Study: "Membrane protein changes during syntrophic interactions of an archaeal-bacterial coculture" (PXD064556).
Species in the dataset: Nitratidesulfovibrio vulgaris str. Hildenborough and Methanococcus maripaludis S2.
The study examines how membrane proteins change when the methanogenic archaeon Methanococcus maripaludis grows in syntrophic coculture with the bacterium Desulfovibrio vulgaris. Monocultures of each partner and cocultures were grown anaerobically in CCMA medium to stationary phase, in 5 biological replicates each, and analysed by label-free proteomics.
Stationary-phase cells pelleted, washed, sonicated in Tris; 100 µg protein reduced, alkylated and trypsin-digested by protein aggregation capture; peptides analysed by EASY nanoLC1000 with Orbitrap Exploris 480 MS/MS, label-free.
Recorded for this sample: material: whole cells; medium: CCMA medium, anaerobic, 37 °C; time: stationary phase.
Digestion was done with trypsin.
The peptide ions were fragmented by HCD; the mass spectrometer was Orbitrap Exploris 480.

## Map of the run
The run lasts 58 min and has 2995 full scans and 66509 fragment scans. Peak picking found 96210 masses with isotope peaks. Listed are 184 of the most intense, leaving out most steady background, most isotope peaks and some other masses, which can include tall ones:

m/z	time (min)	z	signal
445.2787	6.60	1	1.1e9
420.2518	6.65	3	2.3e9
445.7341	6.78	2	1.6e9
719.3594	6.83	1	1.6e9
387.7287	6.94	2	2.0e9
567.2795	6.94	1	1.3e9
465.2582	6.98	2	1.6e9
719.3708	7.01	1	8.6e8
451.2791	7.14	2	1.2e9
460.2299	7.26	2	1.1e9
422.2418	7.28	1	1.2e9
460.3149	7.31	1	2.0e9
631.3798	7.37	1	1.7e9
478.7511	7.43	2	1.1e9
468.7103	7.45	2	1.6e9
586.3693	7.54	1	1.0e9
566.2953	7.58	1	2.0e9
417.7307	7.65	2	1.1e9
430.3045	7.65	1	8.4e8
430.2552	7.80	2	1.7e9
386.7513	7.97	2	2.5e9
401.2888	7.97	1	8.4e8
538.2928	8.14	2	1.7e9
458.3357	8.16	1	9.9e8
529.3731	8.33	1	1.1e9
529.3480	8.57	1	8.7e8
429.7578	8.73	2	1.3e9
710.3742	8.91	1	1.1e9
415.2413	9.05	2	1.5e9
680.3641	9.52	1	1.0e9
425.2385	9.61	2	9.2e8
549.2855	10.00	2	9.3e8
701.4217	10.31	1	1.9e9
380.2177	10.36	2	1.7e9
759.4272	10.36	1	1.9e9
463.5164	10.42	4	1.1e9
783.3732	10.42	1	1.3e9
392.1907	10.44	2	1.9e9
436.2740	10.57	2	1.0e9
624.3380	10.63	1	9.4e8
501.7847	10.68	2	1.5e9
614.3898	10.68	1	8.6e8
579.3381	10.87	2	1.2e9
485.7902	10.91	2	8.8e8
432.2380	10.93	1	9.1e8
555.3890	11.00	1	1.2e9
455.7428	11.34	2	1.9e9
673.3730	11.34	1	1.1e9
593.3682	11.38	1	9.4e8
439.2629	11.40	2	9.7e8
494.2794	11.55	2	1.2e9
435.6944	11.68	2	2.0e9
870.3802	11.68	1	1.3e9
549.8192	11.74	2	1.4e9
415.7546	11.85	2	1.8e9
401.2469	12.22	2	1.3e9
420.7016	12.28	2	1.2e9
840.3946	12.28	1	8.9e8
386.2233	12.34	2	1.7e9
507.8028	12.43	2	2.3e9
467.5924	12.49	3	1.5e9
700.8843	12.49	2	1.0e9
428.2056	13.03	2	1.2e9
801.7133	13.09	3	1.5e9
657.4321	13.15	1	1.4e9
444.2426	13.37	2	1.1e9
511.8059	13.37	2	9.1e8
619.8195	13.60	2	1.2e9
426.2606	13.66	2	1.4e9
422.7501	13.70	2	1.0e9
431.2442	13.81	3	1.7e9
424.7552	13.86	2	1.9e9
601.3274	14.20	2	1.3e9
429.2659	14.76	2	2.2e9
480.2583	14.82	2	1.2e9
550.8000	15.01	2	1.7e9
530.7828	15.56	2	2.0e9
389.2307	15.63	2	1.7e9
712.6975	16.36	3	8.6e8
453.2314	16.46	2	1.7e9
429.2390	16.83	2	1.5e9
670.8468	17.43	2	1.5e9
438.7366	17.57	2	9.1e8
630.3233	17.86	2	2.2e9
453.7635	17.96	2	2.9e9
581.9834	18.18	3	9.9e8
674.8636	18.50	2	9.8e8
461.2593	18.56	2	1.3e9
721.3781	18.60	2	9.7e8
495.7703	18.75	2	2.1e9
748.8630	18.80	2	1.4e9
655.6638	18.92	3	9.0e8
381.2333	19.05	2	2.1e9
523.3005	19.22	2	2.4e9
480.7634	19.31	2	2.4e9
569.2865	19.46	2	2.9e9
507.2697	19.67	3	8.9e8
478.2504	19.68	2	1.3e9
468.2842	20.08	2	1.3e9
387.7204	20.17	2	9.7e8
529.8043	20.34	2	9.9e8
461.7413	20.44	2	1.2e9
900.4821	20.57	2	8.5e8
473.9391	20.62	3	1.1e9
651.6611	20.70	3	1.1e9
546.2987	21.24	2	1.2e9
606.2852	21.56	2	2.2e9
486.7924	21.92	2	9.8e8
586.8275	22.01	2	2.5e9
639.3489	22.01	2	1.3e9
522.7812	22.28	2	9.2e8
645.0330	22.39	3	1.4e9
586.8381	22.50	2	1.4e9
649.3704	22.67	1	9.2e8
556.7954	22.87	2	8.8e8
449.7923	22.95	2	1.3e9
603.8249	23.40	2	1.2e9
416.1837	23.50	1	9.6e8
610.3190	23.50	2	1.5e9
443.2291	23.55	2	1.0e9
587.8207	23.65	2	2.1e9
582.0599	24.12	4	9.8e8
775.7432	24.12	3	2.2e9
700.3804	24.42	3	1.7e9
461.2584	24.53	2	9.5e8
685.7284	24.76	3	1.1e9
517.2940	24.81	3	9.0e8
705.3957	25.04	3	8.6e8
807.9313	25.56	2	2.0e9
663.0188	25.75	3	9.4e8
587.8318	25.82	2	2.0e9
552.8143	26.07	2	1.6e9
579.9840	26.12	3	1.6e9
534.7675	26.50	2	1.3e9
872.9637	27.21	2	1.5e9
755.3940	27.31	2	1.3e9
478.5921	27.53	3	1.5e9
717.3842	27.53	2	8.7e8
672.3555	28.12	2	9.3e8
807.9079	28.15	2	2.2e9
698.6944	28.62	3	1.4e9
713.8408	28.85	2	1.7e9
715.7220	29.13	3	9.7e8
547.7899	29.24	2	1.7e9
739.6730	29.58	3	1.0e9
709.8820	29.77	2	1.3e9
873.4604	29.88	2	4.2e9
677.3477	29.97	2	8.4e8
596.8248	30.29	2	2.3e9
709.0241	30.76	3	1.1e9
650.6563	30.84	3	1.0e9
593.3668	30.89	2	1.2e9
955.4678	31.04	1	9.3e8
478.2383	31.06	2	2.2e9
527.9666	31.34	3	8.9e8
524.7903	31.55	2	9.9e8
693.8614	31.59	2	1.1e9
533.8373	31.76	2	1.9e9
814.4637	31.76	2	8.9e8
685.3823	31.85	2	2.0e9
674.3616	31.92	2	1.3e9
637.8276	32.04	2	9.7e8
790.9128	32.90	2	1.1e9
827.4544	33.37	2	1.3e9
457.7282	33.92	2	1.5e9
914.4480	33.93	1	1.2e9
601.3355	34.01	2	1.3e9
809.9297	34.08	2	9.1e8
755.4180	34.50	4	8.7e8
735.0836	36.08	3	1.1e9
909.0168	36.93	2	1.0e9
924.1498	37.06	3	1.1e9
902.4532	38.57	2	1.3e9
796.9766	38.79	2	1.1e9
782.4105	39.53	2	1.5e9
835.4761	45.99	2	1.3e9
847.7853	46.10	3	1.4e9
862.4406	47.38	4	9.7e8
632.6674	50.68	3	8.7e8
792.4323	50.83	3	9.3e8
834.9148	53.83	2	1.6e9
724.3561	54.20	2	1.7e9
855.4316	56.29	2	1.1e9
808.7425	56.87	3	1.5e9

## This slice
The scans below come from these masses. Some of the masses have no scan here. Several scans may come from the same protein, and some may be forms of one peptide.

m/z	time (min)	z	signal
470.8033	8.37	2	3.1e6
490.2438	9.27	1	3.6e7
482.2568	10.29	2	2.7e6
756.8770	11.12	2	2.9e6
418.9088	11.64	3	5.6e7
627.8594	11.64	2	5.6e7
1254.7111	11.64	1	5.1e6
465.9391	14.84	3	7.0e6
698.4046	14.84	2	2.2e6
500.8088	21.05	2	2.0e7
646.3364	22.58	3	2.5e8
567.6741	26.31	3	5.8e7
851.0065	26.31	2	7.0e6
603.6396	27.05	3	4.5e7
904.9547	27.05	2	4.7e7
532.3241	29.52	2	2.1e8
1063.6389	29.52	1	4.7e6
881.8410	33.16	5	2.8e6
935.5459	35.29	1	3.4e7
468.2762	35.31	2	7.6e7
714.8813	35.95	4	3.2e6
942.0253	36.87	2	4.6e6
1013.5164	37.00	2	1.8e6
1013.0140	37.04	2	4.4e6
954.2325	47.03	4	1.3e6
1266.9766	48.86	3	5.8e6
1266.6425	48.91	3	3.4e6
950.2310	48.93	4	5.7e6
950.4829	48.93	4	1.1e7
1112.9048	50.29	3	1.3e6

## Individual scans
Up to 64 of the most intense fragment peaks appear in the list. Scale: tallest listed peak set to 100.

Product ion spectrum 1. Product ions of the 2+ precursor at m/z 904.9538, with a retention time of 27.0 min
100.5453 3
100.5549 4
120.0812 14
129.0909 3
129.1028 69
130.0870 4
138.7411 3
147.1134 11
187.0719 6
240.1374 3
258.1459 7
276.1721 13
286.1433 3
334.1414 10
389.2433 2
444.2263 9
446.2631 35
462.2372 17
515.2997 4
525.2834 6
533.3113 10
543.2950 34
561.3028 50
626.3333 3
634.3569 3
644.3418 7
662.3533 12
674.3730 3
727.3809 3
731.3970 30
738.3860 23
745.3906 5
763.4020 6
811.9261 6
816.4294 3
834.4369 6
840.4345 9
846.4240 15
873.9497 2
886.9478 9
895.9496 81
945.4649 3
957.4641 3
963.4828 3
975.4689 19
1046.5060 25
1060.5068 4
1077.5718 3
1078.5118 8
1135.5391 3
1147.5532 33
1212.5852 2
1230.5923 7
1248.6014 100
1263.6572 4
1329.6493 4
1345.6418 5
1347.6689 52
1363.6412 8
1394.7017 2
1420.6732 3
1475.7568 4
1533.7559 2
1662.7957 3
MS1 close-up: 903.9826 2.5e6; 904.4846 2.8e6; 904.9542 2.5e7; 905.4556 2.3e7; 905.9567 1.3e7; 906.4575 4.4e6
Rank 1: EGFKVTTAEDGLDGLEK
How sure: 0.99
Protein: Chemotaxis protein CheY (cheY-2, Q72AC4, Nitratidesulfovibrio vulgaris)
Fragment matches: 147.11 y1, 389.24 y3, 446.26 y4, 674.37 y6, 731.40 y7, 846.42 y8, 975.47 y9, 1046.51 y10, 1147.55 y11, 1347.67 y13, 1475.76 y14, 738.39 y14 2+, 811.93 y15 2+, 840.43 y16 2+, 187.07 b2, 334.14 b3, 462.24 b4, 561.30 b5, 662.35 b6, 763.40 b7, 834.44 b8, 963.48 b9, 1078.51 b10, 1135.54 b11, 1363.64 b13, 1420.67 b14, 1533.76 b15, 1662.80 b16, 129.10 y1-H2O, 130.09 y1-NH3, 258.15 y2-H2O, 957.46 y9-H2O, 1329.65 y13-H2O, 444.23 b4-H2O, 543.30 b5-H2O, 644.34 b6-H2O, 745.39 b7-H2O, 816.43 b8-H2O, 945.46 b9-H2O, 1060.51 b10-H2O, 1345.64 b13-H2O, 533.31 a5, 634.36 a6, 895.95 p-H2O 2+, 276.17 int. FK, 286.14 int. DGL, 120.08 immonium F

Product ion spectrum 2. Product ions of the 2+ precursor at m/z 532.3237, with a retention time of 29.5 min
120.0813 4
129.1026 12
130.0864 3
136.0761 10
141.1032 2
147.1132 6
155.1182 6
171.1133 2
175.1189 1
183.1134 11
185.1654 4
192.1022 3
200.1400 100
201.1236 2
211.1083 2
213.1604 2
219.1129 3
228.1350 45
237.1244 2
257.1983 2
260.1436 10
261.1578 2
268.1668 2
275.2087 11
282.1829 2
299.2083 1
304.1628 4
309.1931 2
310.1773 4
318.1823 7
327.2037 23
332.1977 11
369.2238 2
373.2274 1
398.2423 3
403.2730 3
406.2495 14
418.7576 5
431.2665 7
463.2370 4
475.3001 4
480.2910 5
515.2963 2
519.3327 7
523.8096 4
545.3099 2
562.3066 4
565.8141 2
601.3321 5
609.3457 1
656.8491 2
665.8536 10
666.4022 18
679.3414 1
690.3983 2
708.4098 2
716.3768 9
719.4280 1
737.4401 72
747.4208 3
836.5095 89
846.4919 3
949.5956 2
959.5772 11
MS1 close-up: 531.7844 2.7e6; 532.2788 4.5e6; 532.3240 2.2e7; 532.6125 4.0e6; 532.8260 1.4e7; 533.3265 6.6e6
Rank 1: NLVAFIMKK
How sure: 0.99
Protein: Chemotaxis protein CheY (cheY-2, Q72AC4, Nitratidesulfovibrio vulgaris)
Fragment matches: 147.11 y1, 275.21 y2, 406.25 y3, 519.33 y4, 666.40 y5, 737.44 y6, 369.22 y6 2+, 836.51 y7, 418.76 y7 2+, 949.60 y8, 475.30 y8 2+, 228.14 b2, 327.20 b3, 398.24 b4, 545.31 b5, 129.10 y1-H2O, 130.09 y1-NH3, 257.20 y2-H2O, 211.11 b2-NH3, 309.19 b3-H2O, 310.18 b3-NH3, 200.14 a2, 299.21 a3, 523.81 p-NH3 2+, 171.11 int. VA, 185.17 int. LV-CO, 213.16 int. LV, 219.11 int. AF, 260.14 int. MK, 318.18 int. VAF, 332.20 int. AFI, 373.23 int. IMK, 431.27 int. LVAF, 463.24 int. AFIM, 120.08 immonium F

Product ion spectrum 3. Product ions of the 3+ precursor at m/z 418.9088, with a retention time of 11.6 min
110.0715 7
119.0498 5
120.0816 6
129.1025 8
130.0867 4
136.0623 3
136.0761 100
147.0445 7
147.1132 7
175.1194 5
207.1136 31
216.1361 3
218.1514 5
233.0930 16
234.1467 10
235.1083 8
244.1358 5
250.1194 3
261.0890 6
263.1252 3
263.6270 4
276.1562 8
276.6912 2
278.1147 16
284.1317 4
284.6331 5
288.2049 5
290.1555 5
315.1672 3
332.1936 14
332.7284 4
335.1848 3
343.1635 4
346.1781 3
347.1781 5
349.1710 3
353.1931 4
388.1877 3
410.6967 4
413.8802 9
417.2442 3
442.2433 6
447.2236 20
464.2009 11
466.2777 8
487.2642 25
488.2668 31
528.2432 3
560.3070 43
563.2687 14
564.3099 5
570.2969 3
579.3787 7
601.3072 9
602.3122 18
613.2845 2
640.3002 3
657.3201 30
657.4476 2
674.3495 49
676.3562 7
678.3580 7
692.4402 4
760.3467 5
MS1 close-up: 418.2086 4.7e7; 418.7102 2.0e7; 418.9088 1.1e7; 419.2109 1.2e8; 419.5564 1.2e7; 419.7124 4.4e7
Rank 1: SKHILIVDDSK
How sure: 0.90
Protein: Chemotaxis protein CheY (cheY-2, Q72AC4, Nitratidesulfovibrio vulgaris)
Fragment matches: 147.11 y1, 234.15 y2, 349.17 y3, 464.20 y4, 563.27 y5, 676.36 y6, 216.14 b2, 353.19 b3, 466.28 b4, 692.44 b6, 129.10 y1-H2O, 130.09 y1-NH3, 335.18 b3-H2O, 110.07 immonium H
Likely co-fragmented peptide: YNLDNAK (2+, m/z 419.21): 218.15 y2, 278.11 b2, 332.19 y3, 447.22 y4, 560.31 y5, 674.35 y6

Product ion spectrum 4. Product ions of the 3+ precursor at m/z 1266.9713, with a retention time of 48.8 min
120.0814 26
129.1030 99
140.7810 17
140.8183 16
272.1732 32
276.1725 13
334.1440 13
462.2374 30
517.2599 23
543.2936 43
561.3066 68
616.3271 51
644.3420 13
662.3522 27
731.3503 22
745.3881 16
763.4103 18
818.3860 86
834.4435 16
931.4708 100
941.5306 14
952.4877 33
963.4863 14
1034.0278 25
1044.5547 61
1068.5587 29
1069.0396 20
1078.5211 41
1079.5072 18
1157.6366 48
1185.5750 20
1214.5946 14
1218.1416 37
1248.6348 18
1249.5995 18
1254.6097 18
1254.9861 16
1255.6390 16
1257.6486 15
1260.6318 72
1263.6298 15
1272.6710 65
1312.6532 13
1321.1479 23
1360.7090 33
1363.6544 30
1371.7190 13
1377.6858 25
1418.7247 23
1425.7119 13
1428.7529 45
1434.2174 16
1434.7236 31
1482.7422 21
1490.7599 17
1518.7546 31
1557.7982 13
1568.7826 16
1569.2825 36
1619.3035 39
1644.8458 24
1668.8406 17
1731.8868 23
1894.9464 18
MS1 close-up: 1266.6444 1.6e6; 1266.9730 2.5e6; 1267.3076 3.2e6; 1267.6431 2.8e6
Rank 1: EGFKVTTAEDGLDGLEKLYSSEGVDLIISDVNMPR via the M+1 peak
How sure: 0.98
Protein: Chemotaxis protein CheY (cheY-2, Q72AC4, Nitratidesulfovibrio vulgaris)
Fragment matches: 272.17 y2, 517.26 y4, 616.33 y5, 731.35 y6, 818.39 y7, 931.47 y8, 1044.55 y9, 1157.64 y10, 1272.67 y11, 1371.72 y12, 1428.75 y13, 1557.80 y14, 1644.85 y15, 1731.89 y16, 1894.95 y17, 1068.56 y19 2+, 1218.14 y22 2+, 1360.71 y25 2+, 1482.74 y27 2+, 1568.78 y29 2+, 1619.30 y30 2+, 1668.84 y31 2+, 334.14 b3, 462.24 b4, 561.31 b5, 662.35 b6, 763.41 b7, 834.44 b8, 963.49 b9, 1078.52 b10, 1248.63 b12, 1363.65 b13, 952.49 b18 2+, 1034.03 b19 2+, 1185.58 b22 2+, 1263.63 b24 2+, 1321.15 b25 2+, 1377.69 b26 2+, 1434.22 b27 2+, 1490.76 b28 2+, 1255.64 y11-NH3, 543.29 b5-H2O, 644.34 b6-H2O, 745.39 b7-H2O, 1069.04 b20-NH3 2+, 1254.61 b24-H2O 2+, 1425.71 b27-NH3 2+, 1260.63 p-H2O 3+, 276.17 int. FK, 120.08 immonium F, 1434.72 b27 2+ 13C, 1569.28 y29 2+ 13C

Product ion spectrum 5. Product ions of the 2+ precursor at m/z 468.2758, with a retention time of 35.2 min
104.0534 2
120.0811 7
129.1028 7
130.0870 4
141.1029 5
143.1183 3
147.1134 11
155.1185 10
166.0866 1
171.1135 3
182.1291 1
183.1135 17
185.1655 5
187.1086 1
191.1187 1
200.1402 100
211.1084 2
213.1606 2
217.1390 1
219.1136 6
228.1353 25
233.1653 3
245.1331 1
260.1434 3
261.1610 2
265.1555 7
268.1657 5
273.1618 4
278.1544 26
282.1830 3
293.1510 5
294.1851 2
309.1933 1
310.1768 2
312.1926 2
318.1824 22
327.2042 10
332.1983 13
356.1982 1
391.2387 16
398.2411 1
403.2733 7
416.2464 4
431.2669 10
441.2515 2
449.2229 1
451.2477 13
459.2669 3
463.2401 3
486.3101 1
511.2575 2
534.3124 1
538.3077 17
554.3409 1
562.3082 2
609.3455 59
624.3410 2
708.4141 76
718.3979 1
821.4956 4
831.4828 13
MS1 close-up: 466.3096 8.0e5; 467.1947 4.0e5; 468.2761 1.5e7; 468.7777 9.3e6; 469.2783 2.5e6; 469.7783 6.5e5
Relative to scan 2, this peptide measures about 128.10 Da lighter. The peaks in common include that scan's b2, b3, b4 and y1. Moved by the same mass: scan 2's y3 to 278.15 (y2 here), y4 to 391.24 (y3 here), y5 to 538.31 (y4 here), y6 to 609.35 (y5 here), y7 to 708.41 (y6 here).
Rank 1: NLVAFIMK
How sure: 0.99
Protein: Chemotaxis protein CheY (cheY-2, Q72AC4, Nitratidesulfovibrio vulgaris)
Fragment matches: 147.11 y1, 278.15 y2, 391.24 y3, 538.31 y4, 609.35 y5, 708.41 y6, 821.50 y7, 228.14 b2, 327.20 b3, 398.24 b4, 129.10 y1-H2O, 130.09 y1-NH3, 260.14 y2-H2O, 211.11 b2-NH3, 309.19 b3-H2O, 310.18 b3-NH3, 200.14 a2, 459.27 p-H2O 2+, 143.12 int. VA-CO, 171.11 int. VA, 185.17 int. LV-CO, 191.12 int. AF-CO, 213.16 int. LV, 217.14 int. IM-CO, 219.11 int. AF, 233.17 int. FI-CO, 245.13 int. IM, 261.16 int. FI, 318.18 int. VAF, 332.20 int. AFI, 431.27 int. LVAF, 463.24 int. AFIM, 104.05 immonium M, 120.08 immonium F

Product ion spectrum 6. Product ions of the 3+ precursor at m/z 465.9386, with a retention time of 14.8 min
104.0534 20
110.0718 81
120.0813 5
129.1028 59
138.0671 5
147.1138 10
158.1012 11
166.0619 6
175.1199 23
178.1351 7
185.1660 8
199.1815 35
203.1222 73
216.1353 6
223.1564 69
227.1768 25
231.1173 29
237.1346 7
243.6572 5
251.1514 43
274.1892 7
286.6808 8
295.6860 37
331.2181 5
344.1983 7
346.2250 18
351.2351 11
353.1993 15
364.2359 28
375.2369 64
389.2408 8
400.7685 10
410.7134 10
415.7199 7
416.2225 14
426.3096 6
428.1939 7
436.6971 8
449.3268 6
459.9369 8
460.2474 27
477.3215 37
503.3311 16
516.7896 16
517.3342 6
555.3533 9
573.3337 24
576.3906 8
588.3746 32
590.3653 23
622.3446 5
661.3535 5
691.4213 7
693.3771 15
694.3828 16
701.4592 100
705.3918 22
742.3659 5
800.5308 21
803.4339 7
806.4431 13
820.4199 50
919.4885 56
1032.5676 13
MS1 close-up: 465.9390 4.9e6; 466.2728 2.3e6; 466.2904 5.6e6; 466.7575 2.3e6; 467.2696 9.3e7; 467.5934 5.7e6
Rank 1: HILIVDDSKTVR
How sure: 0.99
Protein: Chemotaxis protein CheY (cheY-2, Q72AC4, Nitratidesulfovibrio vulgaris)
Fragment matches: 175.12 y1, 274.19 y2, 375.24 y3, 503.33 y4, 590.37 y5, 295.69 y5 2+, 705.39 y6, 353.20 y6 2+, 820.42 y7, 410.71 y7 2+, 919.49 y8, 460.25 y8 2+, 1032.57 y9, 516.79 y9 2+, 573.33 y10 2+, 251.15 b2, 364.24 b3, 477.32 b4, 576.39 b5, 691.42 b6, 806.44 b7, 243.66 y4-NH3 2+, 286.68 y5-H2O 2+, 344.20 y6-H2O 2+, 346.23 b3-H2O, 223.16 a2, 449.33 a4, 459.94 p-H2O 3+, 199.18 int. IL-CO, 216.14 int. SK, 227.18 int. IL, 110.07 immonium H
Likely co-fragmented peptide: MVIAKLEK (2+, m/z 466.29): 147.11 y1, 231.12 b2, 389.24 y3, 517.33 y4, 588.37 y5, 701.46 y6, 800.53 y7

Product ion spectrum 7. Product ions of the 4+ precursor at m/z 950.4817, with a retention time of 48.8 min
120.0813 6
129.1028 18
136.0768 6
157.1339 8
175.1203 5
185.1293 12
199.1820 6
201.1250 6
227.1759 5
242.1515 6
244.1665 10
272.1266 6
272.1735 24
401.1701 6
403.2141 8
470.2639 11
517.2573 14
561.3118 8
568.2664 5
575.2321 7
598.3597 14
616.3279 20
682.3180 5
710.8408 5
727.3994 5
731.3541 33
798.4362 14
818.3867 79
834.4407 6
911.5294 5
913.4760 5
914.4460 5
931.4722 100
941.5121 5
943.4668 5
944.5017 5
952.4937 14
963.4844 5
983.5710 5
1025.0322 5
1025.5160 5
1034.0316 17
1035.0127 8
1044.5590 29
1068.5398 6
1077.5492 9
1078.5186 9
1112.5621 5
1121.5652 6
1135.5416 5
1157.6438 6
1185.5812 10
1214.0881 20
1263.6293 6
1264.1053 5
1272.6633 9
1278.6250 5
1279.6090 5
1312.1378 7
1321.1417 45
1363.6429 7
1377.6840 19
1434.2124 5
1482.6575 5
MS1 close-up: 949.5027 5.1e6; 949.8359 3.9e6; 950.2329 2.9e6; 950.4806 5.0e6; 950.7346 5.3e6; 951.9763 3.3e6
Rank 1: EGFKVTTAEDGLDGLEKLYSSEGVDLIISDVNMPR via the M+1 peak
How sure: 0.99
Protein: Chemotaxis protein CheY (cheY-2, Q72AC4, Nitratidesulfovibrio vulgaris)
Fragment matches: 175.12 y1, 272.17 y2, 403.21 y3, 517.26 y4, 616.33 y5, 731.35 y6, 818.39 y7, 931.47 y8, 1044.56 y9, 1157.64 y10, 1272.66 y11, 561.31 b5, 834.44 b8, 963.48 b9, 1078.52 b10, 1135.54 b11, 568.27 b11 2+, 1363.64 b13, 682.32 b13 2+, 710.84 b14 2+, 952.49 b18 2+, 1034.03 b19 2+, 1077.55 b20 2+, 1185.58 b22 2+, 1214.09 b23 2+, 1263.63 b24 2+, 1321.14 b25 2+, 1377.68 b26 2+, 1434.21 b27 2+, 913.48 y8-H2O, 914.45 y8-NH3, 1025.03 b19-H2O 2+, 1025.52 b19-NH3 2+, 1068.54 b20-H2O 2+, 1312.14 b25-H2O 2+, 199.18 int. LI-CO, 201.13 int. VT, 227.18 int. LI, 272.13 int. GVD, 401.17 int. DGLD, 120.08 immonium F, 136.08 immonium Y

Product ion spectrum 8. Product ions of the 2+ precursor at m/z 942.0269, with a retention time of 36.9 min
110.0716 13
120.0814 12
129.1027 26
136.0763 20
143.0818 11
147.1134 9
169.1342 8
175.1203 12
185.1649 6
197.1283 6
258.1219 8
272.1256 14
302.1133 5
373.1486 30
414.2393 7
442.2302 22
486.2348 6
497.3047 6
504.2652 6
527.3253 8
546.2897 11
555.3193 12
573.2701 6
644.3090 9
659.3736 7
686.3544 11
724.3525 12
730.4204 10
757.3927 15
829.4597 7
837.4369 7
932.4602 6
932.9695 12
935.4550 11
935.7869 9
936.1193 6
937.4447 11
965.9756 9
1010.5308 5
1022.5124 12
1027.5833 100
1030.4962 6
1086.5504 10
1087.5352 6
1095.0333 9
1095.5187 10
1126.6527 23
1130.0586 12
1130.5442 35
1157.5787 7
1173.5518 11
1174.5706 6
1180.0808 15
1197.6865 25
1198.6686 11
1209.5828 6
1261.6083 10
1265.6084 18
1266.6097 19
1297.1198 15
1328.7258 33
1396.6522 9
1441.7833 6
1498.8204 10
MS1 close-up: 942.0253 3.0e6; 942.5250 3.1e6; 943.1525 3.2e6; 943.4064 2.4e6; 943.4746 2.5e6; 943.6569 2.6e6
Rank 1: AAELGIMAVPTVAINGEVK
How sure: 0.99
Protein: Thioredoxin:Glutaredoxin:Thioredoxins/glutaredoxi n (MMP1635, Q6LWS1, Methanococcus maripaludis)
Fragment matches: 147.11 y1, 546.29 y5, 659.37 y6, 730.42 y7, 1027.58 y10, 1126.65 y11, 1197.69 y12, 1328.73 y13, 1498.82 y15, 143.08 b2, 272.13 b3, 442.23 b5, 555.32 b6, 686.35 b7, 757.39 b8, 129.10 y1-H2O, 414.24 y4-H2O

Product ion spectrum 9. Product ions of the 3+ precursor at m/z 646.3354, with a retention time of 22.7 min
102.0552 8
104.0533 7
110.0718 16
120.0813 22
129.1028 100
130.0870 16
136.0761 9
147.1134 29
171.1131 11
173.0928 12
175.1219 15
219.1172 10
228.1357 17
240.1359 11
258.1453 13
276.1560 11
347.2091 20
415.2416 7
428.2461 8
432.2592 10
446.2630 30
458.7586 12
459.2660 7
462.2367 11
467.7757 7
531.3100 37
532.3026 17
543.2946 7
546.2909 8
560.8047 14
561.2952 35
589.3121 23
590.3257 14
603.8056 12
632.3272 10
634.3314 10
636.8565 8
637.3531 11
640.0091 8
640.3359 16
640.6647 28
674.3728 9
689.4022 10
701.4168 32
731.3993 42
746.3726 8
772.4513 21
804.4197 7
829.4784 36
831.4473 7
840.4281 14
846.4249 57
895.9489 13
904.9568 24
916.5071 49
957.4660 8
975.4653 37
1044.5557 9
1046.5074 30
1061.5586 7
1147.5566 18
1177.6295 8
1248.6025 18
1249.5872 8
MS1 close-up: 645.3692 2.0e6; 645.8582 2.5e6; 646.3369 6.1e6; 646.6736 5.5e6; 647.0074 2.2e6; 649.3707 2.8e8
Against scan 1, this peptide measures about 128.09 Da heavier. Recurring here: scan 1's y4, y6, y7, y8, y9, y10, y11 and y16 2+. Moved by the same mass: that scan's b3 to 462.24 (b4 here), b4 to 590.33 (b5 here), b5 to 689.40 (b6 here).
Rank 1: KEGFKVTTAEDGLDGLEK
How sure: 0.99
Protein: Chemotaxis protein CheY (cheY-2, Q72AC4, Nitratidesulfovibrio vulgaris)
Fragment matches: 147.11 y1, 276.16 y2, 446.26 y4, 561.30 y5, 674.37 y6, 731.40 y7, 846.42 y8, 975.47 y9, 1046.51 y10, 1147.56 y11, 1248.60 y12, 840.43 y16 2+, 904.96 y17 2+, 258.15 b2, 462.24 b4, 590.33 b5, 689.40 b6, 546.29 b10 2+, 603.81 b11 2+, 746.37 b14 2+, 895.95 b17 2+, 129.10 y1-H2O, 130.09 y1-NH3, 428.25 y4-H2O, 957.47 y9-H2O, 240.14 b2-H2O, 640.34 p-H2O 3+, 640.66 p-NH3 3+, 171.11 int. GL, 173.09 int. TA, 432.26 int. GFKV, 102.06 immonium E, 120.08 immonium F

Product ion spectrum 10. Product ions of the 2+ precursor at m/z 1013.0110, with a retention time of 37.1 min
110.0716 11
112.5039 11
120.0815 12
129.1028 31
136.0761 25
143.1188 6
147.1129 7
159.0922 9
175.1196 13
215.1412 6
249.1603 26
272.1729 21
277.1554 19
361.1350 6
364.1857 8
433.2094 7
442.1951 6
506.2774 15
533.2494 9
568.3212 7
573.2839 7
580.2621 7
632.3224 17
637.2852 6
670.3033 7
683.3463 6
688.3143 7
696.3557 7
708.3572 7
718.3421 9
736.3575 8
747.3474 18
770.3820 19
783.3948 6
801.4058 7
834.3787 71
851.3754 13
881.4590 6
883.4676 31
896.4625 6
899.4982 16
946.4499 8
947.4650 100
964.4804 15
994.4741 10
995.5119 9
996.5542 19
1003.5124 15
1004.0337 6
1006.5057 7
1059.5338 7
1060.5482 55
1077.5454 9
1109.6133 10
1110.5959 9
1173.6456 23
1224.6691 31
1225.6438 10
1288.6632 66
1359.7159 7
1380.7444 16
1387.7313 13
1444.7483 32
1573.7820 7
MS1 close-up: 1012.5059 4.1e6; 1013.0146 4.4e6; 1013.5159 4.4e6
Rank 1: LYSSEGVDLIISDVNM(ox)PR via the M+1 peak
How sure: 0.99
Protein: Chemotaxis protein CheY (cheY-2, Q72AC4, Nitratidesulfovibrio vulgaris)
Fragment matches: 175.12 y1, 272.17 y2, 533.25 y4, 632.32 y5, 747.35 y6, 834.38 y7, 947.47 y8, 1060.55 y9, 1173.65 y10, 1288.66 y11, 1387.73 y12, 1444.75 y13, 1573.78 y14, 277.16 b2, 364.19 b3, 580.26 b5, 637.29 b6, 736.36 b7, 851.38 b8, 1077.55 b10, 568.32 y5-CH4SO, 683.35 y6-CH4SO, 770.38 y7-CH4SO, 883.47 y8-CH4SO, 996.55 y9-CH4SO, 1224.67 y11-CH4SO, 1380.74 y13-CH4SO, 433.21 b4-H2O, 718.34 b7-H2O, 946.45 b9-H2O, 1059.53 b10-H2O, 249.16 a2, 708.36 a7, 1003.51 p-H2O 2+, 361.14 int. SSEG, 136.08 immonium Y

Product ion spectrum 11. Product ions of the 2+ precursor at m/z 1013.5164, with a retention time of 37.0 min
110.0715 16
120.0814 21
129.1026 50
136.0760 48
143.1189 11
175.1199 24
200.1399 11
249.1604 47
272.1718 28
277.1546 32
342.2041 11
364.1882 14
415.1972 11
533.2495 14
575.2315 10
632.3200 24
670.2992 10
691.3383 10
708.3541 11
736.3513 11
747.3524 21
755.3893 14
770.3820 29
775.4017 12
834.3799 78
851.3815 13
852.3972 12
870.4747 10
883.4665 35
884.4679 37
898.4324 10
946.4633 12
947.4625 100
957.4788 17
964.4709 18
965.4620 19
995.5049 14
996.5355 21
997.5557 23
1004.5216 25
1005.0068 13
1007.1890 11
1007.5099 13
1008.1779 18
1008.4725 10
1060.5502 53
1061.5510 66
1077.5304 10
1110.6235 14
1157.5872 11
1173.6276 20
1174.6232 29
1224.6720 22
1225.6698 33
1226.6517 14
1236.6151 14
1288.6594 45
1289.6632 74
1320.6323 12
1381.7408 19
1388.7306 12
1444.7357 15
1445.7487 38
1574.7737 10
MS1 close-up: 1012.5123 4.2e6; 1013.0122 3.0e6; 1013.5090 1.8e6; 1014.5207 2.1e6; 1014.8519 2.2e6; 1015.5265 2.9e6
Rank 1: LYSSEGVDLIISDVNM(ox)PR via the M+2 peak
How sure: 0.99
Protein: Chemotaxis protein CheY (cheY-2, Q72AC4, Nitratidesulfovibrio vulgaris)
Fragment matches: 175.12 y1, 272.17 y2, 533.25 y4, 632.32 y5, 747.35 y6, 834.38 y7, 947.46 y8, 1060.55 y9, 1173.63 y10, 1288.66 y11, 1444.74 y13, 277.15 b2, 364.19 b3, 736.35 b7, 851.38 b8, 964.47 b9, 770.38 y7-CH4SO, 883.47 y8-CH4SO, 946.46 b9-H2O, 249.16 a2, 708.35 a7, 342.20 int. DLI, 136.08 immonium Y, 884.47 y8-CH4SO 13C, 1061.55 y9 13C, 1174.62 y10 13C, 1289.66 y11 13C, 1445.75 y13 13C

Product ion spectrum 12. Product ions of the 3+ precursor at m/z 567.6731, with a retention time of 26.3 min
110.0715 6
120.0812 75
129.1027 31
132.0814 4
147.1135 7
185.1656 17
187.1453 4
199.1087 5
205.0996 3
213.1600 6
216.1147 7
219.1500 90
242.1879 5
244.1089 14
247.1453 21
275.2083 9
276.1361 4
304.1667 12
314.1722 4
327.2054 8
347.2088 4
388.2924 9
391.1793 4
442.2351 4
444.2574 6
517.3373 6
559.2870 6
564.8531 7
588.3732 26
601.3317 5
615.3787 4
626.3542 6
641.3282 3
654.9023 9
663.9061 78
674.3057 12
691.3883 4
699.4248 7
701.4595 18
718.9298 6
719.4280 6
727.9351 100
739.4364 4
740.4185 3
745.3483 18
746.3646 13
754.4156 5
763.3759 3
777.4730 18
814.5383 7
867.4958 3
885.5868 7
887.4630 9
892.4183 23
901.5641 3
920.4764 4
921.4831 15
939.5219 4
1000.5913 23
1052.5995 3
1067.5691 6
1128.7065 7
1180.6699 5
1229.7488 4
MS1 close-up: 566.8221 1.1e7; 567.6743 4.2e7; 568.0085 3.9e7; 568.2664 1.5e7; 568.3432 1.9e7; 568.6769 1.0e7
Rank 1: FVGAPTKDALIAELKK
How sure: 0.99
Protein: Thioredoxin:Glutaredoxin:Thioredoxins/glutaredoxi n (MMP1635, Q6LWS1, Methanococcus maripaludis)
Fragment matches: 147.11 y1, 275.21 y2, 388.29 y3, 517.34 y4, 588.37 y5, 701.46 y6, 814.54 y7, 885.59 y8, 1128.71 y10, 564.85 y10 2+, 1229.75 y11, 615.38 y11 2+, 663.91 y12 2+, 699.42 y13 2+, 727.94 y14 2+, 777.47 y15 2+, 247.15 b2, 304.17 b3, 887.46 b9, 129.10 y1-H2O, 654.90 y12-H2O 2+, 718.93 y14-H2O 2+, 719.43 y14-NH3 2+, 219.15 a2, 199.11 int. PT, 242.19 int. LK, 314.17 int. IAE, 327.21 int. PTK, 626.35 int. PTKDAL, 120.08 immonium F
Likely co-fragmented peptide: GWFADDTPAR (2+, m/z 568.27): 244.11 b2, 391.18 b3, 444.26 y4, 559.29 y5, 745.35 y7, 892.42 y8

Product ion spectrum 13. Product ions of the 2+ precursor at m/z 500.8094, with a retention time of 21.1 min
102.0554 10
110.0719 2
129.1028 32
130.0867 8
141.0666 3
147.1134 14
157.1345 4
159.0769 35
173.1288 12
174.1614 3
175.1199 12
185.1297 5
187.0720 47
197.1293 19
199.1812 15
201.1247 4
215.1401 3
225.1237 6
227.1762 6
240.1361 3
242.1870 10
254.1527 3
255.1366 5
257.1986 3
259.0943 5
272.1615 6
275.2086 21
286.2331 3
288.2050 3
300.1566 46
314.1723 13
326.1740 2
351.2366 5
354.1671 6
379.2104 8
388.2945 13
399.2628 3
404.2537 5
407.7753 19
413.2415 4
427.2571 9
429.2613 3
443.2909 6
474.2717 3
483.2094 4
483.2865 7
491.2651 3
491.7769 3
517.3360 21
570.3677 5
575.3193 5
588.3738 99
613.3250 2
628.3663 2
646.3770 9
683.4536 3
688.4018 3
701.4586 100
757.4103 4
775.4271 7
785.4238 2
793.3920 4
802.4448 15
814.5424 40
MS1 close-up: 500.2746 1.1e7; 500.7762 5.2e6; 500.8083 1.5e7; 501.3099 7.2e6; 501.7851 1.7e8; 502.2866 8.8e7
Relative to scan 12, this peptide measures about 700.39 Da lighter. Recurring here: that scan's y1, y2, y3, y4, y5, y6 and y7. Moved by the same mass: that scan's b9 to 187.07 (b2 here).
Rank 1: DALIAELKK
How sure: 0.99
Protein: Thioredoxin:Glutaredoxin:Thioredoxins/glutaredoxi n (MMP1635, Q6LWS1, Methanococcus maripaludis)
Fragment matches: 147.11 y1, 275.21 y2, 388.29 y3, 517.34 y4, 588.37 y5, 701.46 y6, 351.24 y6 2+, 814.54 y7, 407.78 y7 2+, 443.29 y8 2+, 187.07 b2, 300.16 b3, 413.24 b4, 613.33 b6, 129.10 y1-H2O, 130.09 y1-NH3, 257.20 y2-H2O, 570.37 y5-H2O, 683.45 y6-H2O, 399.26 y7-NH3 2+, 159.08 a2, 272.16 a3, 157.13 int. AL-CO, 185.13 int. AL, 199.18 int. LI-CO, 227.18 int. LI, 242.19 int. LK, 314.17 int. IAE, 427.26 int. LIAE, 102.06 immonium E
Likely co-fragmented peptide: TVNLTLGER (2+, m/z 501.79): 175.12 y1, 201.12 b2, 474.27 y4, 575.32 y5, 688.40 y6, 802.44 y7

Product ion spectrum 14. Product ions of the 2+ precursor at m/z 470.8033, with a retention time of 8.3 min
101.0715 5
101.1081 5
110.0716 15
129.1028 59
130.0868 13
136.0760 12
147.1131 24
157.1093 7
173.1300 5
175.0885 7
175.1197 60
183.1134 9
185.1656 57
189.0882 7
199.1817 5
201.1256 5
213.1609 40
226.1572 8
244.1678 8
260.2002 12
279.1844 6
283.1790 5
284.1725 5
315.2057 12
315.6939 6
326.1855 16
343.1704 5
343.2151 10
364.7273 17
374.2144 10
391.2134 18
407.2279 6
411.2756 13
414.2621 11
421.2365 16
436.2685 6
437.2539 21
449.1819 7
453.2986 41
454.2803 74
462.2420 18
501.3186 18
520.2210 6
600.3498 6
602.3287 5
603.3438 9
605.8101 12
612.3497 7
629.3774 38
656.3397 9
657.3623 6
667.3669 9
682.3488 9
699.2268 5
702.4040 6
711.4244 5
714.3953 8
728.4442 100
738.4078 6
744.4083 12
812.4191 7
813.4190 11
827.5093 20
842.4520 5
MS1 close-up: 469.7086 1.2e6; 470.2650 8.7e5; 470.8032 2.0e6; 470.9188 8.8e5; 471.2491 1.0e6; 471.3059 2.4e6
Rank 1: IVVQTRPK
How sure: 0.99
Protein: DUF116 domain-containing protein (DVU_3364, Q725R0, Nitratidesulfovibrio vulgaris)
Fragment matches: 147.11 y1, 244.17 y2, 501.32 y4, 629.38 y5, 728.44 y6, 364.73 y6 2+, 827.51 y7, 414.26 y7 2+, 213.16 b2, 129.10 y1-H2O, 130.09 y1-NH3, 226.16 y2-H2O, 612.35 y5-NH3, 711.42 y6-NH3, 185.17 a2, 101.07 immonium Q, 101.11 immonium K

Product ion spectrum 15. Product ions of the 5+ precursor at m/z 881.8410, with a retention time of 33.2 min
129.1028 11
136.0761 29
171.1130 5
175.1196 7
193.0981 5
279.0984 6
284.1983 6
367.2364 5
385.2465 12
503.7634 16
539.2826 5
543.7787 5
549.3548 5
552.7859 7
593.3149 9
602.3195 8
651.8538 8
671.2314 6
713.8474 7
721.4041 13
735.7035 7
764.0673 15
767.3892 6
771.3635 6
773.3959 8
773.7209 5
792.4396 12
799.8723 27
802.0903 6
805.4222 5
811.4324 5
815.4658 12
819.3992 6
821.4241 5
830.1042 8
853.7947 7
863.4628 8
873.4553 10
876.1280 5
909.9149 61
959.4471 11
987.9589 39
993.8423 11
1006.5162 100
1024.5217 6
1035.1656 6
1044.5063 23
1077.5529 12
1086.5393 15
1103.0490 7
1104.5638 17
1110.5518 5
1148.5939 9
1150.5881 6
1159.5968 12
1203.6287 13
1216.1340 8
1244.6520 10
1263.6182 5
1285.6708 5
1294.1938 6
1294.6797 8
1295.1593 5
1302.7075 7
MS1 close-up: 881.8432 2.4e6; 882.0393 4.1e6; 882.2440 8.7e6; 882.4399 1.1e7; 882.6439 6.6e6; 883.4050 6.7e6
Rank 1: unidentified

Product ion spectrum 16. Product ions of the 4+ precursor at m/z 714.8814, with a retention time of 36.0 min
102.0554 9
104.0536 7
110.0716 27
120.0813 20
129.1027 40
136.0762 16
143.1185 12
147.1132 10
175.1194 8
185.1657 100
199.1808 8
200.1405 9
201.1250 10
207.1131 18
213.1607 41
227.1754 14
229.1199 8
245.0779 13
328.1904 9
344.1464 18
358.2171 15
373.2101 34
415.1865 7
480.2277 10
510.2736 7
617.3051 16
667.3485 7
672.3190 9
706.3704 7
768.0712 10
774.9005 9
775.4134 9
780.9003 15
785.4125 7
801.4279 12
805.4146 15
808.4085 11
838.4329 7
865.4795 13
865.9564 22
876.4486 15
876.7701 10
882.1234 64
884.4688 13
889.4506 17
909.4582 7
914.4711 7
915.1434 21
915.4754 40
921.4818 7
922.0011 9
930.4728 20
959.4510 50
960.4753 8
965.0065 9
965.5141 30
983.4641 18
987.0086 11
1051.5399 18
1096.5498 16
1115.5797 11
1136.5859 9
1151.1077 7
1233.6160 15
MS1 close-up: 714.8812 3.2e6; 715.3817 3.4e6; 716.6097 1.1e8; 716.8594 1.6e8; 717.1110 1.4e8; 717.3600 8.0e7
Rank 1: IVDEVAKEIEGIEVVHINVMEHPEK
How sure: 0.99
Protein: Thioredoxin:Glutaredoxin:Thioredoxins/glutaredoxi n (MMP1635, Q6LWS1, Methanococcus maripaludis)
Fragment matches: 147.11 y1, 373.21 y3, 510.27 y4, 983.46 y8, 1096.55 y9, 1233.62 y10, 617.31 y10 2+, 780.90 y13 2+, 865.96 y15 2+, 930.47 y16 2+, 987.01 y17 2+, 1051.54 y18 2+, 1115.58 y19 2+, 1151.11 y20 2+, 882.12 y23 3+, 915.14 y24 3+, 213.16 b2, 328.19 b3, 884.47 b8, 129.10 y1-H2O, 921.48 y16-H2O 2+, 185.17 a2, 200.14 int. AK, 201.13 int. EV-CO, 229.12 int. EV, 245.08 int. DE, 344.15 int. VDE, 415.19 int. DEVA, 102.06 immonium E, 104.05 immonium M, 110.07 immonium H, 915.48 y24 3+ 13C

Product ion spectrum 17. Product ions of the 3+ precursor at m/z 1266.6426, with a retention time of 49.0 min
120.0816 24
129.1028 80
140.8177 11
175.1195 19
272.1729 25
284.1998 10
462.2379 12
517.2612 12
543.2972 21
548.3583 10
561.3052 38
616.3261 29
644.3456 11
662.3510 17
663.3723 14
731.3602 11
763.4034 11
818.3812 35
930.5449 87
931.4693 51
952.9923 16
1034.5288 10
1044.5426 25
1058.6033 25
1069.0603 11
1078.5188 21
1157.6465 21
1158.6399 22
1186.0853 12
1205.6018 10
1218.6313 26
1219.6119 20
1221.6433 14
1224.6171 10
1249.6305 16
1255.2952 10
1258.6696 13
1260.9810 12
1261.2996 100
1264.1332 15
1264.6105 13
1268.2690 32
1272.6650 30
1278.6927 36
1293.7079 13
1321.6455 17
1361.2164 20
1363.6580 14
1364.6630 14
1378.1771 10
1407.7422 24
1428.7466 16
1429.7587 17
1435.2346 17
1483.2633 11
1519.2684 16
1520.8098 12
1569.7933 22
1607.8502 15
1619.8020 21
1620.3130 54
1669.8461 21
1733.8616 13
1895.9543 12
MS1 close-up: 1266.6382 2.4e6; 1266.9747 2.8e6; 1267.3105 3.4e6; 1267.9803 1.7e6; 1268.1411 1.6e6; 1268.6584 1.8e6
Relative to scan 1, this peptide measures about 1989.01 Da heavier. Recurring here: scan 1's b4, b5, b6, b7, b10 and b13.
Rank 1: EGFKVTTAEDGLDGLEKLYSSEGVDLIISDVNMPR
How sure: 0.99
Protein: Chemotaxis protein CheY (cheY-2, Q72AC4, Nitratidesulfovibrio vulgaris)
Fragment matches: 175.12 y1, 272.17 y2, 517.26 y4, 616.33 y5, 731.36 y6, 818.38 y7, 931.47 y8, 1044.54 y9, 1157.65 y10, 1272.67 y11, 1428.75 y13, 462.24 b4, 561.31 b5, 662.35 b6, 763.40 b7, 1078.52 b10, 1363.66 b13, 543.30 b5-H2O, 644.35 b6-H2O, 120.08 immonium F, 1158.64 y10 13C, 1364.66 b13 13C, 1429.76 y13 13C

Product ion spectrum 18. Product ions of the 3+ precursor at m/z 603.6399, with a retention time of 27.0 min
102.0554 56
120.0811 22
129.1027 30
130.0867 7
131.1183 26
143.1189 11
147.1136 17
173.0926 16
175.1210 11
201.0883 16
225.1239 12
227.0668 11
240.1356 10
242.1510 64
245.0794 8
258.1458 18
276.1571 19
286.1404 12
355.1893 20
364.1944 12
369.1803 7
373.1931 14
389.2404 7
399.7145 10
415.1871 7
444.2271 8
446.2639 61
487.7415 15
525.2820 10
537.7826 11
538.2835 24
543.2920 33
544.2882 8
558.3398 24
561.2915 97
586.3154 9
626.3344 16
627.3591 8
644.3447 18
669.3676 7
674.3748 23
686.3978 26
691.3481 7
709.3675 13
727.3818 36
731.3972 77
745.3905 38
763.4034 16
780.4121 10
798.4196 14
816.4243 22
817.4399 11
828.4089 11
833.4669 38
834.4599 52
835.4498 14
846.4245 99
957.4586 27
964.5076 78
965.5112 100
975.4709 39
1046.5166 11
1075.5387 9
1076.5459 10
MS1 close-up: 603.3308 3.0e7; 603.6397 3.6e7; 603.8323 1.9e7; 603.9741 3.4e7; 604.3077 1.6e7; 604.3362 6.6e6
The same neutral mass as scan 1, in a different charge state and at about the same time. Recurring here: that scan's b7, y1, y3, y4, y6, y7, y8 and y9.
Rank 1: EGFKVTTAEDGLDGLEK
How sure: 0.99
Protein: Chemotaxis protein CheY (cheY-2, Q72AC4, Nitratidesulfovibrio vulgaris)
Fragment matches: 147.11 y1, 276.16 y2, 389.24 y3, 446.26 y4, 561.29 y5, 674.37 y6, 731.40 y7, 846.42 y8, 975.47 y9, 763.40 b7, 129.10 y1-H2O, 130.09 y1-NH3, 258.15 y2-H2O, 828.41 y8-H2O, 957.46 y9-H2O, 444.23 b4-H2O, 543.29 b5-H2O, 644.34 b6-H2O, 745.39 b7-H2O, 816.42 b8-H2O, 102.06 a1, 173.09 int. TA, 201.09 int. AE, 227.07 int. ED-H2O, 245.08 int. ED, 286.14 int. DGL, 415.19 int. EDGL, 120.08 immonium F
Likely co-fragmented peptide: IQMFQGNVIR (2+, m/z 603.33): 175.12 y1, 242.15 b2, 373.19 b3, 558.34 y5, 686.40 y6, 833.47 y7, 964.51 y8

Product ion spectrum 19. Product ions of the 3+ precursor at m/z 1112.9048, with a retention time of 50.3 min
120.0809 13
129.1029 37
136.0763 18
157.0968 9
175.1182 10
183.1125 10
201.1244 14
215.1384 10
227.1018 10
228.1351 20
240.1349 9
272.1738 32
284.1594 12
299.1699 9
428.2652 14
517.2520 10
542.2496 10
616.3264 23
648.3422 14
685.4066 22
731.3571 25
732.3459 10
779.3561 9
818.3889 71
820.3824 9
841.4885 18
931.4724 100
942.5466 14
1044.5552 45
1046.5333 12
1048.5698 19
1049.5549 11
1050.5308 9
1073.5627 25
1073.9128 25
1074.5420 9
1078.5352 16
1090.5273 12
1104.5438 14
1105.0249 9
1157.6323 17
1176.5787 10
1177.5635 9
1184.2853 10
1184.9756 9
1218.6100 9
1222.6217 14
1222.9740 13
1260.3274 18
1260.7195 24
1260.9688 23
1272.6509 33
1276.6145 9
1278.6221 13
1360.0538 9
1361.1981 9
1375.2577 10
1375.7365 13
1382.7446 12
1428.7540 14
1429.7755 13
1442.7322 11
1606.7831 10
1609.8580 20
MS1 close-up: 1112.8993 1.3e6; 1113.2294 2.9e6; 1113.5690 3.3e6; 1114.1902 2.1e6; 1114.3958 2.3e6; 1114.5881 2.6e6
Relative to scan 17, the neutral mass is about 461.21 Da lighter. Shared peaks include that scan's y5, y6, y7, y8, y9, y10, y11 and y13.
Rank 1: VTTAEDGLDGLEKLYSSEGVDLIISDVNMPR
How sure: 0.90
Protein: Chemotaxis protein CheY (cheY-2, Q72AC4, Nitratidesulfovibrio vulgaris)
Fragment matches: 175.12 y1, 272.17 y2, 517.25 y4, 616.33 y5, 731.36 y6, 818.39 y7, 931.47 y8, 1044.56 y9, 1157.63 y10, 1272.65 y11, 1428.75 y13, 201.12 b2, 1442.73 b14, 1090.53 b21 2+, 1361.20 b26 2+, 183.11 b2-H2O, 284.16 b3-H2O, 129.10 int. GV-CO, 157.10 int. GV, 136.08 immonium Y

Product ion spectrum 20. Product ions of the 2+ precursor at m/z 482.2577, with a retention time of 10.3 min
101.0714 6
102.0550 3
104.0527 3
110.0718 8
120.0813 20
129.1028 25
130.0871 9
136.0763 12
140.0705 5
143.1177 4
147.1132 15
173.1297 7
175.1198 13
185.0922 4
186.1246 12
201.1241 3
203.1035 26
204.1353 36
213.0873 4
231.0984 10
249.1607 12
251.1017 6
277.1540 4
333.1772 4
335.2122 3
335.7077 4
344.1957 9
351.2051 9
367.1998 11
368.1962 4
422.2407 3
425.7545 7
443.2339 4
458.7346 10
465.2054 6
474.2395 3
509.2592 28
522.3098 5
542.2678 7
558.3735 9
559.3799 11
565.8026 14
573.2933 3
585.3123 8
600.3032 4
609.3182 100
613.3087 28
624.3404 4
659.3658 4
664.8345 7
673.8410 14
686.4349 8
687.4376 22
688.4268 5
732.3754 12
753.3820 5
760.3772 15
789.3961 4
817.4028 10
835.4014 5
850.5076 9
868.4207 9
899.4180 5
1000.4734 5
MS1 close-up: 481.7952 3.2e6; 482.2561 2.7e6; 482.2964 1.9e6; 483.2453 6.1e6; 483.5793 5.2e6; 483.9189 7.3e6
Rank 1: GRDAAAAFGK
How sure: 0.90
Protein: DUF116 domain-containing protein (DVU_3364, Q725R0, Nitratidesulfovibrio vulgaris)
Fragment matches: 147.11 y1, 204.14 y2, 351.21 y3, 422.24 y4, 542.27 b6, 613.31 b7, 760.38 b8, 817.40 b9, 129.10 y1-H2O, 130.09 y1-NH3, 186.12 y2-H2O, 732.38 y8-H2O, 585.31 a7, 120.08 immonium F

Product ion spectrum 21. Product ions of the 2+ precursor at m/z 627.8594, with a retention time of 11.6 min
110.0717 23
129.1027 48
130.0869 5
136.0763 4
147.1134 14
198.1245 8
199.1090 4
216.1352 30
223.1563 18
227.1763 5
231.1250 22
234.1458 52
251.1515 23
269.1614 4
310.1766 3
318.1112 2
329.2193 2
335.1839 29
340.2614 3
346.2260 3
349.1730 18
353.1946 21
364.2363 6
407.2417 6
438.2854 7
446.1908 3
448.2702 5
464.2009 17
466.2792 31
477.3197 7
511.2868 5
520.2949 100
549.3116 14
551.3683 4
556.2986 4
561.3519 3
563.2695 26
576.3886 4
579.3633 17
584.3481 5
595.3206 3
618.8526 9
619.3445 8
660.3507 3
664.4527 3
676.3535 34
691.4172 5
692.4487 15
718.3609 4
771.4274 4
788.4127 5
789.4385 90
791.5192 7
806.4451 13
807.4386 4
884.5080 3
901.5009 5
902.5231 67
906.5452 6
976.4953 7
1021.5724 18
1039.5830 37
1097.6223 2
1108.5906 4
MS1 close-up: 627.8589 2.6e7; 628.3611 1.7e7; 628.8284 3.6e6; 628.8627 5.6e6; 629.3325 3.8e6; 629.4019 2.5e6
The same neutral mass as scan 3, in a different charge state and at about the same time. Recurring here: scan 3's b4, b6, y1, y2, y3, y4, y5 and y6.
Rank 1: SKHILIVDDSK
How sure: 0.99
Protein: Chemotaxis protein CheY (cheY-2, Q72AC4, Nitratidesulfovibrio vulgaris)
Fragment matches: 147.11 y1, 234.15 y2, 349.17 y3, 464.20 y4, 563.27 y5, 676.35 y6, 789.44 y7, 902.52 y8, 1039.58 y9, 520.29 y9 2+, 584.35 y10 2+, 216.14 b2, 353.19 b3, 466.28 b4, 579.36 b5, 692.45 b6, 791.52 b7, 906.55 b8, 1021.57 b9, 511.29 b9 2+, 129.10 y1-H2O, 130.09 y1-NH3, 446.19 y4-H2O, 771.43 y7-H2O, 884.51 y8-H2O, 198.12 b2-H2O, 199.11 b2-NH3, 335.18 b3-H2O, 448.27 b4-H2O, 561.35 b5-H2O, 438.29 a4, 551.37 a5, 664.45 a6, 618.85 p-H2O 2+, 619.34 p-NH3 2+, 223.16 int. HI-CO, 227.18 int. IL, 251.15 int. HI, 340.26 int. ILI, 364.24 int. HIL, 477.32 int. HILI, 110.07 immonium H

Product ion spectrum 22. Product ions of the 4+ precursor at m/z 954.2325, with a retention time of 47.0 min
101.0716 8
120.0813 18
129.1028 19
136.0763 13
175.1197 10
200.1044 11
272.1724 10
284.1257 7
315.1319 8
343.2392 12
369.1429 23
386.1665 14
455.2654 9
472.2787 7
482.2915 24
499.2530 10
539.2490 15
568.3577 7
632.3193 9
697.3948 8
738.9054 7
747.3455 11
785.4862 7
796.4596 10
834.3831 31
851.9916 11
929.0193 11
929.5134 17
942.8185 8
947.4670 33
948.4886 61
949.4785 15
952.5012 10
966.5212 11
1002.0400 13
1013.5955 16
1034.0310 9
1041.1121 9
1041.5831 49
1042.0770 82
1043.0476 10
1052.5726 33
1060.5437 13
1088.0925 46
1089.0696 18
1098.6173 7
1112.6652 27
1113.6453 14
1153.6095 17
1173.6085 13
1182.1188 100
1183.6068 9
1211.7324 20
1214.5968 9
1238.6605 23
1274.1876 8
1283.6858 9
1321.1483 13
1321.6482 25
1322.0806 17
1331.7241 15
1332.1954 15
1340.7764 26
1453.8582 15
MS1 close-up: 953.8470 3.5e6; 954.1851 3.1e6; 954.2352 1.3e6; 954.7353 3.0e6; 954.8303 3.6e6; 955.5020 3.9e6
Compared with scan 17, the neutral mass is about 15.99 Da heavier. The peaks in common include scan 17's y1 and y2. Moved by the same mass: that scan's y5 to 632.32, y6 to 747.35, y7 to 834.38, y8 to 947.47, y9 to 1060.54.
Rank 1: EGFKVTTAEDGLDGLEKLYSSEGVDLIISDVNM(ox)PR
How sure: 0.90
Protein: Chemotaxis protein CheY (cheY-2, Q72AC4, Nitratidesulfovibrio vulgaris)
Fragment matches: 175.12 y1, 272.17 y2, 632.32 y5, 747.35 y6, 834.38 y7, 947.47 y8, 1060.54 y9, 1173.61 y10, 952.50 b18 2+, 1034.03 b19 2+, 1321.15 b25 2+, 120.08 immonium F, 136.08 immonium Y, 1321.65 b25 2+ 13C
Likely co-fragmented peptide: VGIGQLEVVDLSILEPVK (2+, m/z 954.56): 455.27 b5, 472.28 y4, 697.39 b7, 796.46 b8, 1013.60 y9, 1112.67 y10, 1211.73 y11, 1340.78 y12, 1453.86 y13

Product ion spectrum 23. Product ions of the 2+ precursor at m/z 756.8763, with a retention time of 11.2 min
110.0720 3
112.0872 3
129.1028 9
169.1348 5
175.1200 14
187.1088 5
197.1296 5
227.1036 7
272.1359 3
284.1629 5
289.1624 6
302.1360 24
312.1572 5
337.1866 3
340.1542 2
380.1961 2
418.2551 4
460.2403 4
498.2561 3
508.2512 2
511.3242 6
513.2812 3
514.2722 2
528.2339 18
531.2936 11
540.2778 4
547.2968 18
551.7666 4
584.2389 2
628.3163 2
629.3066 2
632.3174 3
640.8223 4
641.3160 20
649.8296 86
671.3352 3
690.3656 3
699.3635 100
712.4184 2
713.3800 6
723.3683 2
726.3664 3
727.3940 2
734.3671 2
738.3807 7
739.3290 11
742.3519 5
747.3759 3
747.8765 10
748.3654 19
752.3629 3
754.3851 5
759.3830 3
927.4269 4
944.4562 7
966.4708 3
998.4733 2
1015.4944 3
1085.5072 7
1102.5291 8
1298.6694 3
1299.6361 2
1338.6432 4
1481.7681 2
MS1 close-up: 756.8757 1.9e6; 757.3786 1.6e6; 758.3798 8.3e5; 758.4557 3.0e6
Rank 1: DVPVSAGGAPDESRR
How sure: 0.99
Protein: DUF116 domain-containing protein (DVU_3364, Q725R0, Nitratidesulfovibrio vulgaris)
Fragment matches: 175.12 y1, 418.26 y3, 547.30 y4, 759.38 y6, 944.46 y9, 1015.49 y10, 508.25 y10 2+, 1102.53 y11, 551.77 y11 2+, 1298.67 y13, 649.83 y13 2+, 699.36 y14 2+, 312.16 b3, 498.26 b5, 754.39 b9, 966.47 b11, 1338.64 b14, 742.35 y6-NH3, 927.43 y9-NH3, 998.47 y10-NH3, 1085.51 y11-NH3, 640.82 y13-H2O 2+, 641.32 y13-NH3 2+, 690.37 y14-H2O 2+, 187.11 a2, 284.16 a3, 747.88 p-H2O 2+, 748.37 p-NH3 2+, 169.13 int. VP-CO, 197.13 int. VP, 112.09 immonium R-NH3

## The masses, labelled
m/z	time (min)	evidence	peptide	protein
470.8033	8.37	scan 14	IVVQTRPK	DUF116 domain-containing protein (Q725R0)
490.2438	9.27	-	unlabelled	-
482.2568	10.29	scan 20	GRDAAAAFGK	DUF116 domain-containing protein (Q725R0)
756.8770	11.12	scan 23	DVPVSAGGAPDESRR	DUF116 domain-containing protein (Q725R0)
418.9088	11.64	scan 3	SKHILIVDDSK	cheY-2
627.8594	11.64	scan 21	SKHILIVDDSK	cheY-2
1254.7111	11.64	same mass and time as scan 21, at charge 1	SKHILIVDDSK	cheY-2
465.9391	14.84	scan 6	HILIVDDSKTVR	cheY-2
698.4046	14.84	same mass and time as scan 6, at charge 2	HILIVDDSKTVR	cheY-2
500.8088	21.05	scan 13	DALIAELKK	Thioredoxin:Glutaredoxin:Thioredoxins/glutaredoxi n (Q6LWS1)
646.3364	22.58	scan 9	KEGFKVTTAEDGLDGLEK	cheY-2
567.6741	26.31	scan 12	FVGAPTKDALIAELKK	Thioredoxin:Glutaredoxin:Thioredoxins/glutaredoxi n (Q6LWS1)
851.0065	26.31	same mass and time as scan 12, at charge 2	FVGAPTKDALIAELKK	Thioredoxin:Glutaredoxin:Thioredoxins/glutaredoxi n (Q6LWS1)
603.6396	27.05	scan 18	EGFKVTTAEDGLDGLEK	cheY-2
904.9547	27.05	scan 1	EGFKVTTAEDGLDGLEK	cheY-2
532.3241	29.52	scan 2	NLVAFIMKK	cheY-2
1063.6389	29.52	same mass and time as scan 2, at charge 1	NLVAFIMKK	cheY-2
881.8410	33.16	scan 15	unlabelled	-
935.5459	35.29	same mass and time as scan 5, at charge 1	NLVAFIMK	cheY-2
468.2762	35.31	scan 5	NLVAFIMK	cheY-2
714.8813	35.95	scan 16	IVDEVAKEIEGIEVVHINVMEHPEK	Thioredoxin:Glutaredoxin:Thioredoxins/glutaredoxi n (Q6LWS1)
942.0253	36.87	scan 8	AAELGIMAVPTVAINGEVK	Thioredoxin:Glutaredoxin:Thioredoxins/glutaredoxi n (Q6LWS1)
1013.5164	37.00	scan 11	LYSSEGVDLIISDVNM(ox)PR via the M+2 peak	cheY-2
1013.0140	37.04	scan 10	LYSSEGVDLIISDVNM(ox)PR via the M+1 peak	cheY-2
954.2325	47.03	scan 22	EGFKVTTAEDGLDGLEKLYSSEGVDLIISDVNM(ox)PR	cheY-2
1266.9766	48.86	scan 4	EGFKVTTAEDGLDGLEKLYSSEGVDLIISDVNMPR via the M+1 peak	cheY-2
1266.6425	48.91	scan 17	EGFKVTTAEDGLDGLEKLYSSEGVDLIISDVNMPR	cheY-2
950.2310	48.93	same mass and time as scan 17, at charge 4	EGFKVTTAEDGLDGLEKLYSSEGVDLIISDVNMPR	cheY-2
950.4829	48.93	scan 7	EGFKVTTAEDGLDGLEKLYSSEGVDLIISDVNMPR via the M+1 peak	cheY-2
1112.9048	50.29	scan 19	VTTAEDGLDGLEKLYSSEGVDLIISDVNMPR	cheY-2

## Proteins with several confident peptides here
- Scans 1, 2, 3, 4, 5, 6, 7, 9, 10, 11, 17, 18, 19, 21 and 22: 9 peptides of Chemotaxis protein CheY (cheY-2, Q72AC4, Nitratidesulfovibrio vulgaris). These scans cover residues 2-59 of its 122 residues.
- Scans 8, 12, 13 and 16: 4 peptides of Thioredoxin:Glutaredoxin:Thioredoxins/glutaredoxi n (MMP1635, Q6LWS1, Methanococcus maripaludis). These scans cover residues 21-80 of its 80 residues.
- Scans 14, 20 and 23: 3 peptides of DUF116 domain-containing protein (DVU_3364, Q725R0, Nitratidesulfovibrio vulgaris). These scans cover residues 201-208 and 263-287 of its 307 residues.